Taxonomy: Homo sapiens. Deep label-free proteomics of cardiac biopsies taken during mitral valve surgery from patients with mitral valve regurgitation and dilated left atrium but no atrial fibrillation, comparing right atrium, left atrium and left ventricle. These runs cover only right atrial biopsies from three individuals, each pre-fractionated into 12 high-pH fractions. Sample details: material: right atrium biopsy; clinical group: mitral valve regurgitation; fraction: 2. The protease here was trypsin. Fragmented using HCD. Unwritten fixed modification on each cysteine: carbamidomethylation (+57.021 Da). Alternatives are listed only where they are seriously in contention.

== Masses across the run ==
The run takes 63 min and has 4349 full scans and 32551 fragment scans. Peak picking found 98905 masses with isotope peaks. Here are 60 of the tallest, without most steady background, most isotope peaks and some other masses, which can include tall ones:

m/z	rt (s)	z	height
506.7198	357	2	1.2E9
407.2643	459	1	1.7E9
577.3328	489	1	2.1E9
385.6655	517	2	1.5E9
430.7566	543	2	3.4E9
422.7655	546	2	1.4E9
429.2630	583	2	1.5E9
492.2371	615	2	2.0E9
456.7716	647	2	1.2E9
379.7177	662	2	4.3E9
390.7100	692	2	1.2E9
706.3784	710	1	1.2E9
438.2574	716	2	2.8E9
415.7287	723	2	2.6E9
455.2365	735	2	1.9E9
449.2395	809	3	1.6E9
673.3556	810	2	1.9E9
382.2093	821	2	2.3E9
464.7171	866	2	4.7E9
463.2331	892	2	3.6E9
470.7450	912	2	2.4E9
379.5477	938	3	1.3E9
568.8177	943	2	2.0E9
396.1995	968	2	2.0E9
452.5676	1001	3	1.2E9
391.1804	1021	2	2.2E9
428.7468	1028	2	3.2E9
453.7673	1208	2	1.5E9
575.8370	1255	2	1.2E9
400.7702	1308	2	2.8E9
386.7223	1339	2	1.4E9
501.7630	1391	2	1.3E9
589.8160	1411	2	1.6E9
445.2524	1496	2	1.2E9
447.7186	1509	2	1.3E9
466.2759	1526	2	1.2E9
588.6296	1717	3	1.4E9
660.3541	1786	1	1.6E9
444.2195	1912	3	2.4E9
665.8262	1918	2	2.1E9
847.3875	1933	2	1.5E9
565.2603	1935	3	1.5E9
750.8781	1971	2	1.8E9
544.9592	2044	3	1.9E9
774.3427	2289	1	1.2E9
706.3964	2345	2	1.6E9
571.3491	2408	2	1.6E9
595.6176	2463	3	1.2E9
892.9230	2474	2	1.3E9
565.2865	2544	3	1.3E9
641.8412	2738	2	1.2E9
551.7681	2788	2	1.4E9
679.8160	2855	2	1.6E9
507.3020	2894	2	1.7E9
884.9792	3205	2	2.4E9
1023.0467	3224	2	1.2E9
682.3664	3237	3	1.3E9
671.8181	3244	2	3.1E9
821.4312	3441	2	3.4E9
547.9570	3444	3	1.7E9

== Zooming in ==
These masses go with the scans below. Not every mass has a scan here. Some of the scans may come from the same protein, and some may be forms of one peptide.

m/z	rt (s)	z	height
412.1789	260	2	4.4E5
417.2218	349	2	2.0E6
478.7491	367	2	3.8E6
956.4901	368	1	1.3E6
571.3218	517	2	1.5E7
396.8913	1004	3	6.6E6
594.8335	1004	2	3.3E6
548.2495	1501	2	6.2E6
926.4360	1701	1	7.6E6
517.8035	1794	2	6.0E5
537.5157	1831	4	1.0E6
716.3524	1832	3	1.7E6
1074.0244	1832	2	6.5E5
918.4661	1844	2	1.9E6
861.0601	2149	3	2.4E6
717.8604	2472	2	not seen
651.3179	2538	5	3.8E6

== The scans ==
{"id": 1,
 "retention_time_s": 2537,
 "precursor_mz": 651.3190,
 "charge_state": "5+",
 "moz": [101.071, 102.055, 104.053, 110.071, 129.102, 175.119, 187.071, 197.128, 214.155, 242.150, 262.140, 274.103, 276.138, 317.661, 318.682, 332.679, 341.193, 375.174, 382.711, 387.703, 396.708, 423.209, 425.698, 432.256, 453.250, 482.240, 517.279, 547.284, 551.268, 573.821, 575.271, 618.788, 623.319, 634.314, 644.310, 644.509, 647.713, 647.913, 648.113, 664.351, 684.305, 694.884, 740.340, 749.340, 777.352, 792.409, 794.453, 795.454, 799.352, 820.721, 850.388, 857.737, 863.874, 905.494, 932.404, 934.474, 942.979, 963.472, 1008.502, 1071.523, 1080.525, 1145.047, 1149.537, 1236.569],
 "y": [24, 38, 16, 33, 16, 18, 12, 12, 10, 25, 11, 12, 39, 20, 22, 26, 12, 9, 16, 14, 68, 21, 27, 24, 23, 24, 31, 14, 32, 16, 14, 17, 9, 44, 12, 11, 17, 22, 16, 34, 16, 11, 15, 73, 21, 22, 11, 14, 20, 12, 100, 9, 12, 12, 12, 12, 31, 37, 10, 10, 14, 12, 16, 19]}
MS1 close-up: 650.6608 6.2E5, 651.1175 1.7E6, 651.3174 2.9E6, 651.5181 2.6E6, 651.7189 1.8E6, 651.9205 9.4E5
Sequences that fit:
1) ERHQLQLQLLEHETEMSGELTDSDKER at M+1: 0.99
Peak identities: imm. Q at 101.07, a1+ at 102.06, imm. M at 104.05, imm. H at 110.07, y1+ at 175.12, int GE at 187.07, int QL-CO at 214.16, int QL at 242.15, int SGE at 274.10, b4++ at 276.14, y5++ at 317.66, b5++ at 332.68, y6++ at 375.17, b6-H2O++ at 387.70, b6++ at 396.71, b3+ at 423.21, y7++ at 425.70, y3+ at 432.26, b7++ at 453.25, y8++ at 482.24, b8++ at 517.28, y4+ at 547.28, b4+ at 551.27, b9++ at 573.82, y10++ at 575.27, y11++ at 618.79, y5+ at 634.31, p-NH3^5 at 647.71, p-NH3^5 isotope at 647.91, p-NH3^5 2nd isotope at 648.11, b5+ at 664.35, y12++ at 684.31, b11++ at 694.88, y19+++ at 740.34, y6+ at 749.34, b6+ at 792.41, y14++ at 799.35, y21+++ at 820.72, y7+ at 850.39, y15++ at 863.87, b7+ at 905.49, y16++ at 932.40, b15-NH3++ at 934.47, b15++ at 942.98, y8+ at 963.47, b16++ at 1008.50, b18-H2O++ at 1071.52, b18++ at 1080.53, b19++ at 1145.05, y10+ at 1149.54, y11+ at 1236.57

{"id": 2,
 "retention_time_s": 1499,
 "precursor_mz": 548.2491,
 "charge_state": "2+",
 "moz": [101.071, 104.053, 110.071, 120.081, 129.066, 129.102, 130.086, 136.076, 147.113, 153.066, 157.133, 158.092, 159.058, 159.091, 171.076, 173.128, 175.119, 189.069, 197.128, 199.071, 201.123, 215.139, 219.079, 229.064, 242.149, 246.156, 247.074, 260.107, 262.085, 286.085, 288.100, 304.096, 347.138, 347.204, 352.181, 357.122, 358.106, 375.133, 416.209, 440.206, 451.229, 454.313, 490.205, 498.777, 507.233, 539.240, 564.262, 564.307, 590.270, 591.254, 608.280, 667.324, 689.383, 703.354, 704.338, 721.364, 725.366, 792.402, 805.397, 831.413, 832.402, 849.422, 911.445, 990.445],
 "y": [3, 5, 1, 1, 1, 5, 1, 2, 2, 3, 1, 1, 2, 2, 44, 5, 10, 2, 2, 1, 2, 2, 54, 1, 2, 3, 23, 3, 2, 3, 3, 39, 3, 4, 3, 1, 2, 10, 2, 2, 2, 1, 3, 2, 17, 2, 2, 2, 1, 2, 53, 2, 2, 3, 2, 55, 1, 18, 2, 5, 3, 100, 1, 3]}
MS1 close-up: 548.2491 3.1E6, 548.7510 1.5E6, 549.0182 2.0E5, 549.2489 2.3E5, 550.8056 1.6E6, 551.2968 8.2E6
Sequences that fit:
1) DMGALTCTAR: 0.99
Peak identities: int GA-CO at 101.07, imm. M at 104.05, int GA at 129.07, y1-NH3+ at 158.09, y1+ at 175.12, int MG at 189.07, int LT-H2O at 197.13, int LT at 215.14, a2+ at 219.08, b2-H2O+ at 229.06, int GAL at 242.15, y2+ at 246.16, b2+ at 247.07, int MGA at 260.11, int TC at 262.09, b3-H2O+ at 286.09, b3+ at 304.10, a4+ at 347.14, y3+ at 347.20, y6-H2O++ at 352.18, b4-H2O+ at 357.12, b4+ at 375.13, y8-H2O++ at 416.21, y4-NH3+ at 490.21, y4+ at 507.23, p-H2O++ at 539.24, y5-H2O+ at 590.27, y5-NH3+ at 591.25, y5+ at 608.28, y6-H2O+ at 703.35, y6-NH3+ at 704.34, y6+ at 721.36, y7+ at 792.40, y8-H2O+ at 831.41, y8-NH3+ at 832.40, y8+ at 849.42

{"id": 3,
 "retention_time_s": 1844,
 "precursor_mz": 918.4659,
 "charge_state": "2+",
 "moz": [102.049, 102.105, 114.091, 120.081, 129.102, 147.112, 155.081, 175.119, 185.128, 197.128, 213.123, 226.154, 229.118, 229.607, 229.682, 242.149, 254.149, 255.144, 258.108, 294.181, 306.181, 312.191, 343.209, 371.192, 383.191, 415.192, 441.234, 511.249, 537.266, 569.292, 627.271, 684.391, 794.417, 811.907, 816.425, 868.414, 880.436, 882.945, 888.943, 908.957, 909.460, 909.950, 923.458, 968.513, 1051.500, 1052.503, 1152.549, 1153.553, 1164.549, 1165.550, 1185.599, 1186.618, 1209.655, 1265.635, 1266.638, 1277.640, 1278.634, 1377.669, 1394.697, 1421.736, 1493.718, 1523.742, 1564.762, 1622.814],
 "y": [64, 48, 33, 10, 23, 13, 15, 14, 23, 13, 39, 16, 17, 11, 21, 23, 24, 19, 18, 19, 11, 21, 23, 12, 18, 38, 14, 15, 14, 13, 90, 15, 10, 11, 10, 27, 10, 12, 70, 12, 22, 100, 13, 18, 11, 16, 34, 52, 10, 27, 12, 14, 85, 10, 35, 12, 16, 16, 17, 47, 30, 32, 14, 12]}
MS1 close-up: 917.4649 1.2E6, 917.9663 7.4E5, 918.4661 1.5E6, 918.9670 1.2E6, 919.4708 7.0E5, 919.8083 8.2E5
Sequences that fit:
1) REEPDLQPQLASEAPR: 0.90
Peak identities: y1+ at 175.12, y2-NH3+ at 255.14, y3+ at 343.21, b3+ at 415.19, b5+ at 627.27, b7+ at 868.41, p-H2O++ at 909.46, p-NH3++ at 909.95, y9+ at 968.51, y11+ at 1209.66, b11+ at 1277.64, b11+ isotope at 1278.63, y13+ at 1421.74, b13+ at 1493.72, b14+ at 1564.76

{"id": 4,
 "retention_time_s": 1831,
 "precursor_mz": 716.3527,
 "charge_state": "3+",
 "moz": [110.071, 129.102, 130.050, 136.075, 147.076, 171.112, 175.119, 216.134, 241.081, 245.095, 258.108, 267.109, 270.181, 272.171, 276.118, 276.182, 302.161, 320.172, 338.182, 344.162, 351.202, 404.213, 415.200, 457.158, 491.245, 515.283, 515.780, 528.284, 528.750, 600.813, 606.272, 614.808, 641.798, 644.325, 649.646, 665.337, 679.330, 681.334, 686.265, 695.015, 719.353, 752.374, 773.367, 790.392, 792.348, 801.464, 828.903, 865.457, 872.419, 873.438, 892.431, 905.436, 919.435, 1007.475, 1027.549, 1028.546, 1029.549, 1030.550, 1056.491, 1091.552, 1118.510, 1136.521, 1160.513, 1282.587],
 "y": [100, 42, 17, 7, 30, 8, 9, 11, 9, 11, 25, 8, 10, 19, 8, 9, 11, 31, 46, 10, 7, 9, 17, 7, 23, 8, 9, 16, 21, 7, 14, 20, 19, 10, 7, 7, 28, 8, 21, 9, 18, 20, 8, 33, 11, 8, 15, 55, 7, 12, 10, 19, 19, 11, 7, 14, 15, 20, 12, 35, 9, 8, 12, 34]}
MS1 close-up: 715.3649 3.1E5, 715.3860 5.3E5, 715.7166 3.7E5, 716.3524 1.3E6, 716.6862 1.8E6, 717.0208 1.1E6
Sequences that fit:
1) LSHPM(+15.99)VAIPEHEALDSKEQ: 0.99
Peak identities: imm. H at 110.07, y1-NH3+ at 130.05, y1+ at 147.08, int VA at 171.11, int SK at 216.13, int PM(+15.99) at 245.10, y2-H2O+ at 258.11, int EH at 267.11, y2+ at 276.12, b3-H2O+ at 320.17, b3+ at 338.18, int PM(+15.99)V at 344.16, y3+ at 404.21, int PM(+15.99)VA at 415.20, y4+ at 491.25, int PM(+15.99)VAI at 528.28, y9++ at 528.75, y5+ at 606.27, b11++ at 614.81, y11++ at 641.80, y17+++ at 649.65, b12++ at 679.33, b6+ at 681.33, p-CH4SO+++ at 695.02, y6+ at 719.35, b7+ at 752.37, y7-NH3+ at 773.37, y7+ at 790.39, b8-CH4SO+ at 801.46, b15++ at 828.90, b8+ at 865.46, b16++ at 872.42, y16-CH4SO++ at 873.44, y16++ at 905.44, y8+ at 919.44, b10-CH4SO+ at 1027.55, y9+ at 1056.49, b10+ at 1091.55, y11+ at 1282.59

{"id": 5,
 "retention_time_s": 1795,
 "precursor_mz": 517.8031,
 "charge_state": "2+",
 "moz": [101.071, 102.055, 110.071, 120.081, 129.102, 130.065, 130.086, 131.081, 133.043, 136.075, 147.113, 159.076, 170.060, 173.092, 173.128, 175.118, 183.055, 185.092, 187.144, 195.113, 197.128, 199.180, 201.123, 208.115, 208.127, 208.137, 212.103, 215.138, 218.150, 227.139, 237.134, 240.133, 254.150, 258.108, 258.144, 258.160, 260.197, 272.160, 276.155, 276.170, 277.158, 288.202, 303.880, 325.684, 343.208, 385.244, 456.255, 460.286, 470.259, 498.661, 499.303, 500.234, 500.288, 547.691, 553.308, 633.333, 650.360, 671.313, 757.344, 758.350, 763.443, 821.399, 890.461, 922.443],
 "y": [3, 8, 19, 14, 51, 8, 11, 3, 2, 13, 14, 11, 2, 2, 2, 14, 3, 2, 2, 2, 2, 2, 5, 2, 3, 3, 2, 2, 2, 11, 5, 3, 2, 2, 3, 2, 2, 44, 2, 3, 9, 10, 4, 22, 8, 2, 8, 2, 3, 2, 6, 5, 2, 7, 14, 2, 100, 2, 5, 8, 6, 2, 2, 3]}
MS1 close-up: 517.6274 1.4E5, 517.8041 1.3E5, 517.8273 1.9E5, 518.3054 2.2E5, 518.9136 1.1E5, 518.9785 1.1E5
Sequences that fit:
1) SALLPPPSPR: 0.99
Peak identities: a2+ at 131.08, b2+ at 159.08, y1+ at 175.12, int PS at 185.09, int PP at 195.11, b3-H2O+ at 254.15, b3+ at 272.16, y5++ at 277.16, y6++ at 325.68, b4+ at 385.24, y4+ at 456.26, y5+ at 553.31, y6-NH3+ at 633.33, y6+ at 650.36

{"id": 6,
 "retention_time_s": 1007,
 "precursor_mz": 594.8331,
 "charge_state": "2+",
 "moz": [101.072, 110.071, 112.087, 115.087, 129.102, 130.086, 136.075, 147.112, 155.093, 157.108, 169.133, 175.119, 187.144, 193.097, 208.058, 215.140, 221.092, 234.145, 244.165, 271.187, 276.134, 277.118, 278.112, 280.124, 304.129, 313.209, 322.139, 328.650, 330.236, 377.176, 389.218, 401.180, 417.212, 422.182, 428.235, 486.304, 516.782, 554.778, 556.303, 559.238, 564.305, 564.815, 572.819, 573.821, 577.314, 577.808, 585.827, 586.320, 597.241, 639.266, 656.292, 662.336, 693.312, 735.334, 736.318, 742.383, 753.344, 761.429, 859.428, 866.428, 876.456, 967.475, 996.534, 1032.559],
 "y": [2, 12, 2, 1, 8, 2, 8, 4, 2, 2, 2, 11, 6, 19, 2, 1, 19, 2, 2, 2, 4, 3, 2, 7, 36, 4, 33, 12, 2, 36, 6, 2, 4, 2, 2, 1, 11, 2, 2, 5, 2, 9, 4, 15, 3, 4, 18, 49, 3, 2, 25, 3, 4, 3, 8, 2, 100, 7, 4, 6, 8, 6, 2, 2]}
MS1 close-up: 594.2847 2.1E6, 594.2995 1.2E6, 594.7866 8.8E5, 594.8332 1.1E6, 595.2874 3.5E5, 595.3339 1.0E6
Sequences that fit:
1) RRDQFPLTR: 0.99
Peak identities: imm. Q at 101.07, imm. R-NH3 at 112.09, y1-H2O+ at 157.11, y1+ at 175.12, b2+ at 313.21, b3+ at 428.24, y4+ at 486.30, y8++ at 516.78, p-H2O++ at 585.83, p-NH3++ at 586.32, y6+ at 761.43, y7-NH3+ at 859.43, y7+ at 876.46, b8-H2O+ at 996.53, y8+ at 1032.56
Further peaks fit a co-eluting peptide: GYTLPPHCSR, 2+, precursor 594.28. Ions: b2+ at 221.09, b3+ at 322.14, y3+ at 422.18, y4+ at 559.24, y5+ at 656.29, y6+ at 753.34, y7+ at 866.43, y8+ at 967.48

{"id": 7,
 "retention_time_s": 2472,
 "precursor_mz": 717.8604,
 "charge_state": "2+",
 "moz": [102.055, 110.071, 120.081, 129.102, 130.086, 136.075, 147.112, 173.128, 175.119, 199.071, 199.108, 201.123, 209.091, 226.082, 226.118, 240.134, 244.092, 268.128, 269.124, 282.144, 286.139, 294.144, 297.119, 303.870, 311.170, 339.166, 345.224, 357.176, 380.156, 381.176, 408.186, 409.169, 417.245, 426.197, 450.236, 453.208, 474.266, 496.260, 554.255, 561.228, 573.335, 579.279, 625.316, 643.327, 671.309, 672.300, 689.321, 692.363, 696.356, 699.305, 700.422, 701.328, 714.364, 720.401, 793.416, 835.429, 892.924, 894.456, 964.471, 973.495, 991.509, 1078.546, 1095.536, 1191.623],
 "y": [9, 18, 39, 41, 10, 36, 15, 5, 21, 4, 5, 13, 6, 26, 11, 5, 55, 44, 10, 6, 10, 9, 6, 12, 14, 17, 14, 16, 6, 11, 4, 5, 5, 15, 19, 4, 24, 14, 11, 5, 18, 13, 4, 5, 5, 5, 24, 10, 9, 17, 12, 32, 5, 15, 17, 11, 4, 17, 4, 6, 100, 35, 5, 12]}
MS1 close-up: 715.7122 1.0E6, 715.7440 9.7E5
Sequences that fit:
1) ENLSPTTIETAMK: 0.99
Peak identities: a1+ at 102.06, y1-H2O+ at 129.10, y1-NH3+ at 130.09, y1+ at 147.11, int LS-CO at 173.13, int PT at 199.11, int LS at 201.12, b2-H2O+ at 226.08, b2+ at 244.09, int SPT-H2O at 268.13, int SPT at 286.14, b3-H2O+ at 339.17, b3+ at 357.18, b4-H2O+ at 426.20, y4+ at 450.24, y9++ at 496.26, y5+ at 579.28, int PTTIET at 643.33, y6+ at 692.36, y7+ at 793.42, y8+ at 894.46, y9-H2O+ at 973.50, y9+ at 991.51, y10+ at 1078.55, y11+ at 1191.62

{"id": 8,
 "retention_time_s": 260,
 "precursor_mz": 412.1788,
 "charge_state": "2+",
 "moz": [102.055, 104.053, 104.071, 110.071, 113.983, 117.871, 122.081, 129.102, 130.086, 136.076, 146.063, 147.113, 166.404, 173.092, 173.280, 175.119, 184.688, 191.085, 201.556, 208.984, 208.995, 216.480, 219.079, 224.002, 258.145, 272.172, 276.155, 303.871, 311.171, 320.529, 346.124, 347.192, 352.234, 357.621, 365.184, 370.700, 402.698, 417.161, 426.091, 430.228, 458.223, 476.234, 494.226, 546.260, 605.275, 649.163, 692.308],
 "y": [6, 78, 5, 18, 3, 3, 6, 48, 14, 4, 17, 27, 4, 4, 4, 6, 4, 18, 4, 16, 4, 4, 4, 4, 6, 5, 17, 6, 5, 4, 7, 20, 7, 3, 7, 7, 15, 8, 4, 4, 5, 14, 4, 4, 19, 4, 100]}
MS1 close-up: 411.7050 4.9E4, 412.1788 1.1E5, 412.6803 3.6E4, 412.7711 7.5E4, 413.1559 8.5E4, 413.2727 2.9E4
Sequences that fit:
1) MSEEAEK: 0.99
Peak identities: imm. E at 102.06, imm. M at 104.05, y1-H2O+ at 129.10, y1-NH3+ at 130.09, y1+ at 147.11, a2+ at 191.09, b2+ at 219.08, y2-H2O+ at 258.15, y2+ at 276.16, int SEE at 346.12, y3+ at 347.19, int SEEA at 417.16, y4-H2O+ at 458.22, y4+ at 476.23, y5+ at 605.28, y6+ at 692.31

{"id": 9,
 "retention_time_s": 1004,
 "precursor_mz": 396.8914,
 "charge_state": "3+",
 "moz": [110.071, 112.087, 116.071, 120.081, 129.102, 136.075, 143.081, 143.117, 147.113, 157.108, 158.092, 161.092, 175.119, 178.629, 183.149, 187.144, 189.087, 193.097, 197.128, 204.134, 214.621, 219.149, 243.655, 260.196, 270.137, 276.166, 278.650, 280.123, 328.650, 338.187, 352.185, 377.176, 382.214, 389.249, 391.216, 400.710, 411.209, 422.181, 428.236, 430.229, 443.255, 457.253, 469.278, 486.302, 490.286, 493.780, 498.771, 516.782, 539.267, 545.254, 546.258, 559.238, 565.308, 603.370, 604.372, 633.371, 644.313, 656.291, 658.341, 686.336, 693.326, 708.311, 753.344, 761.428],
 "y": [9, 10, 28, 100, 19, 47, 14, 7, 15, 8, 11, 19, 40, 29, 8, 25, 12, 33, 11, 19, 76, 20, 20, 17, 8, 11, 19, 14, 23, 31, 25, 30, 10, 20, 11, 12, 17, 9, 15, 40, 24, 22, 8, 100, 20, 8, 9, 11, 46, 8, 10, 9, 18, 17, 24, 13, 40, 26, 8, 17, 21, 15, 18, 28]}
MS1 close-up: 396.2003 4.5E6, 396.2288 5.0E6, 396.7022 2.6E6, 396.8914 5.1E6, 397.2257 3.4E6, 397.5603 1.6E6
Same neutral mass as scan 6, in a different charge state and at about the same time. Shared peaks include scan 6's b3+, y1+, y4+, y6+ and y8++.
Sequences that fit:
1) RRDQFPLTR: 0.99
Peak identities: imm. R-NH3 at 112.09, imm. F at 120.08, b2++ at 157.11, y1-NH3+ at 158.09, y1+ at 175.12, b3++ at 214.62, y4++ at 243.66, b4-NH3++ at 270.14, y2+ at 276.17, b4++ at 278.65, b5++ at 352.19, y3+ at 389.25, p-NH3+++ at 391.22, b6++ at 400.71, b3-NH3+ at 411.21, b3+ at 428.24, b7++ at 457.25, y4-NH3+ at 469.28, y4+ at 486.30, b8-H2O++ at 498.77, y8++ at 516.78, b4-NH3+ at 539.27, y5+ at 633.37, b5-NH3+ at 686.34, y6+ at 761.43
Further peaks fit a co-eluting peptide: GYTLPPHCSR, 3+, precursor 396.53. Ions: y3+ at 422.18, y4+ at 559.24, y5+ at 656.29, y6+ at 753.34

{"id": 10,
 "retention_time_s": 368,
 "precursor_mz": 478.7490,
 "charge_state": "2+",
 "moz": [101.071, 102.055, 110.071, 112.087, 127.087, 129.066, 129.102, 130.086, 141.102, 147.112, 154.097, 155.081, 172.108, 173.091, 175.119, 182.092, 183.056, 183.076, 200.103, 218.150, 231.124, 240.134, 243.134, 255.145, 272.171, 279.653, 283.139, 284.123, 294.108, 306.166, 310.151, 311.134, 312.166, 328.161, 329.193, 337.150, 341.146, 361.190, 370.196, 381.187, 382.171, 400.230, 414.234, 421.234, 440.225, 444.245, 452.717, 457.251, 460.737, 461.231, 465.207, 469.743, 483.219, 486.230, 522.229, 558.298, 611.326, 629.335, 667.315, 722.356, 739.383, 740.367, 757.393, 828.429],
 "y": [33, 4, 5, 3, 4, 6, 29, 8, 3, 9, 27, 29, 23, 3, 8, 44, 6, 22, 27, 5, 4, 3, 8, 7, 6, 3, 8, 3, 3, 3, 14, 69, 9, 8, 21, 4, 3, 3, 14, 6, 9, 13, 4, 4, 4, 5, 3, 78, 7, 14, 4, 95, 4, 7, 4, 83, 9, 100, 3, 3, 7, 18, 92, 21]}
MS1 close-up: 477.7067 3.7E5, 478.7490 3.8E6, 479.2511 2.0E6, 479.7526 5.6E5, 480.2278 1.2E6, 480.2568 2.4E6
Sequences that fit:
1) QAQATGAGPR: 0.99
Peak identities: a1+ at 101.07, imm. R-NH3 at 112.09, int GP-CO at 127.09, int GA at 129.07, int GP at 155.08, a2+ at 172.11, int AT at 173.09, y1+ at 175.12, b2-H2O+ at 182.09, b2-NH3+ at 183.08, b2+ at 200.10, y2-NH3+ at 255.15, y2+ at 272.17, y6++ at 279.65, int GAGP at 283.14, y7-H2O++ at 306.17, b3-H2O+ at 310.15, b3-NH3+ at 311.13, y3-NH3+ at 312.17, b3+ at 328.16, y3+ at 329.19, y8-H2O++ at 370.20, b4-H2O+ at 381.19, b4-NH3+ at 382.17, y4+ at 400.23, y5-NH3+ at 440.23, y5+ at 457.25, p-H2O++ at 469.74, b5-NH3+ at 483.22, y6+ at 558.30, y7-H2O+ at 611.33, y7+ at 629.34, b8-H2O+ at 667.32, y8-H2O+ at 739.38, y8-NH3+ at 740.37, y8+ at 757.39, y9+ at 828.43

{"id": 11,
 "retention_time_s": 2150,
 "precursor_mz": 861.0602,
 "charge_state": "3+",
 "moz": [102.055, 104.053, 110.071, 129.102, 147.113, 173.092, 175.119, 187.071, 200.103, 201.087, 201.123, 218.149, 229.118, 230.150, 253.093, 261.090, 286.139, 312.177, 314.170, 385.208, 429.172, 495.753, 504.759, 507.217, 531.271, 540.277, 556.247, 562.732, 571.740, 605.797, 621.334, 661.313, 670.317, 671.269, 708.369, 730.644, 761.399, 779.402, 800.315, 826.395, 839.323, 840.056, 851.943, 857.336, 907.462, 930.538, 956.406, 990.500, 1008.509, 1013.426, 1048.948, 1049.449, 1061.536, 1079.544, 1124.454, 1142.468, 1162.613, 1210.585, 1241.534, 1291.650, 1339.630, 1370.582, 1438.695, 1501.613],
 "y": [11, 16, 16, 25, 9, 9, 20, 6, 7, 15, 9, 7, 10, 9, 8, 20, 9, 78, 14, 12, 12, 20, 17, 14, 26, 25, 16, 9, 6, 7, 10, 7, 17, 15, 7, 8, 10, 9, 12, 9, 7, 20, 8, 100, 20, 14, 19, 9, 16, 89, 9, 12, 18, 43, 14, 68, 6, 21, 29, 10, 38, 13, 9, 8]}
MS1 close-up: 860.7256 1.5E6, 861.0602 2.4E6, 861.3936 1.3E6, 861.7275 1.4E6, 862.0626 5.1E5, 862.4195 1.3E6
Sequences that fit:
1) AELAVHSAQTAMEVEGVGEDEDHR at M+1: 0.99
Peak identities: imm. E at 102.06, imm. M at 104.05, imm. H at 110.07, a2+ at 173.09, y1+ at 175.12, int EG at 187.07, int AQ at 200.10, b2+ at 201.09, int EV-CO at 201.12, int EV at 229.12, int DH at 253.09, int ME at 261.09, int VEG at 286.14, y2+ at 312.18, b3+ at 314.17, b4+ at 385.21, y7++ at 429.17, b10-H2O++ at 495.75, b10++ at 504.76, y9++ at 507.22, b11-H2O++ at 531.27, b11++ at 540.28, y4+ at 556.25, y10-H2O++ at 562.73, y10++ at 571.74, b12++ at 605.80, b6+ at 621.33, b13-H2O++ at 661.31, b13++ at 670.32, y5+ at 671.27, b7+ at 708.37, b8-H2O+ at 761.40, b8+ at 779.40, y6+ at 800.32, y7-H2O+ at 839.32, y7+ at 857.34, b9+ at 907.46, y8+ at 956.41, b10-H2O+ at 990.50, b10+ at 1008.51, y9+ at 1013.43, y19++ at 1048.95, y19++ isotope at 1049.45, b11-H2O+ at 1061.54, b11+ at 1079.54, y10-H2O+ at 1124.45, y10+ at 1142.47, b12+ at 1210.59, y11+ at 1241.53, b13+ at 1339.63, y12+ at 1370.58, b14+ at 1438.70, y13+ at 1501.61

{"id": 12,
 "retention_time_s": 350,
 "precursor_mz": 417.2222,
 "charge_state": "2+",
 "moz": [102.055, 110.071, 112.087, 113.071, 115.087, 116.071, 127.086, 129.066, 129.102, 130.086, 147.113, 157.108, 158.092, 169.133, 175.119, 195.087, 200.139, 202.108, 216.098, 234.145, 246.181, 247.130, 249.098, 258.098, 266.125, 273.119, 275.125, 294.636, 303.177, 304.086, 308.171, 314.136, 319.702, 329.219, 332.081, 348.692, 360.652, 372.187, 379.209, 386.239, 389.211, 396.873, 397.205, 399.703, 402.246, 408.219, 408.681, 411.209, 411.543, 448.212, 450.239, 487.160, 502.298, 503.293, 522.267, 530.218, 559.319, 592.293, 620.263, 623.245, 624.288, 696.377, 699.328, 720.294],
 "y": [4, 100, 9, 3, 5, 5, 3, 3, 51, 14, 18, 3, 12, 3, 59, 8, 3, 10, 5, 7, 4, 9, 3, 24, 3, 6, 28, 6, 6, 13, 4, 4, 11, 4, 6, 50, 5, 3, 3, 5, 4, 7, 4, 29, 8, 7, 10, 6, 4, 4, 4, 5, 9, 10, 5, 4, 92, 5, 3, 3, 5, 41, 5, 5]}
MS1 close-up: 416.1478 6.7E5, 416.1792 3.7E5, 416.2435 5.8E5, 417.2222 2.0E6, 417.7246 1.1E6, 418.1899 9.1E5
Sequences that fit:
1) HHGLVDR: 0.99
Peak identities: imm. H at 110.07, imm. R-NH3 at 112.09, y1-H2O+ at 157.11, y1-NH3+ at 158.09, y1+ at 175.12, int HG at 195.09, a2+ at 247.13, y2-NH3+ at 273.12, b2+ at 275.13, int HGL at 308.17, b3-H2O+ at 314.14, y6++ at 348.69, y3-NH3+ at 372.19, y3+ at 389.21, p-H2O++ at 408.22, y4+ at 502.30, y5+ at 559.32, y6+ at 696.38

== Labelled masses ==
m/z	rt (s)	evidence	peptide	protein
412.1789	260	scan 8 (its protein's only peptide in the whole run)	MSEEAEK	FAM177A1 (rests on one peptide)
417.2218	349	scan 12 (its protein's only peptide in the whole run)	HHGLVDR	CRTC1 (rests on one peptide)
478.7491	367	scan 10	QAQATGAGPR	SPEG
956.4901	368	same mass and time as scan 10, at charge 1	QAQATGAGPR	SPEG
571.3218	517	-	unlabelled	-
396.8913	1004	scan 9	RRDQFPLTR	SPEG
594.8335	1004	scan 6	RRDQFPLTR	SPEG
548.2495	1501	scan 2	DMGALTCTAR	SPEG
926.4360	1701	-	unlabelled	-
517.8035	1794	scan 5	SALLPPPSPR	SPEG
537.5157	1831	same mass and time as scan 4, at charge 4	LSHPM(+15.99)VAIPEHEALDSKEQ	MLIP
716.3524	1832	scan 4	LSHPM(+15.99)VAIPEHEALDSKEQ	MLIP
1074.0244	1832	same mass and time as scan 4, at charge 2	LSHPM(+15.99)VAIPEHEALDSKEQ	MLIP
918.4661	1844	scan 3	REEPDLQPQLASEAPR	SPEG
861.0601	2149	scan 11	AELAVHSAQTAMEVEGVGEDEDHR at M+1	SPEG
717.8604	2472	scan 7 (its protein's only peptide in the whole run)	ENLSPTTIETAMK	STAT4 (rests on one peptide)
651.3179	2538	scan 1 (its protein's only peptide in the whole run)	ERHQLQLQLLEHETEMSGELTDSDKER at M+1	MYZAP (rests on one peptide)

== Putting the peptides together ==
- Scans 2, 3, 5, 6, 9, 10 and 11: 6 peptides of Striated muscle preferentially expressed protein kinase (SPEG, Q15772). These scans cover residues 214-223, 281-296, 306-315, 592-600, 1458-1467 and 1570-1593 of its 3267 residues.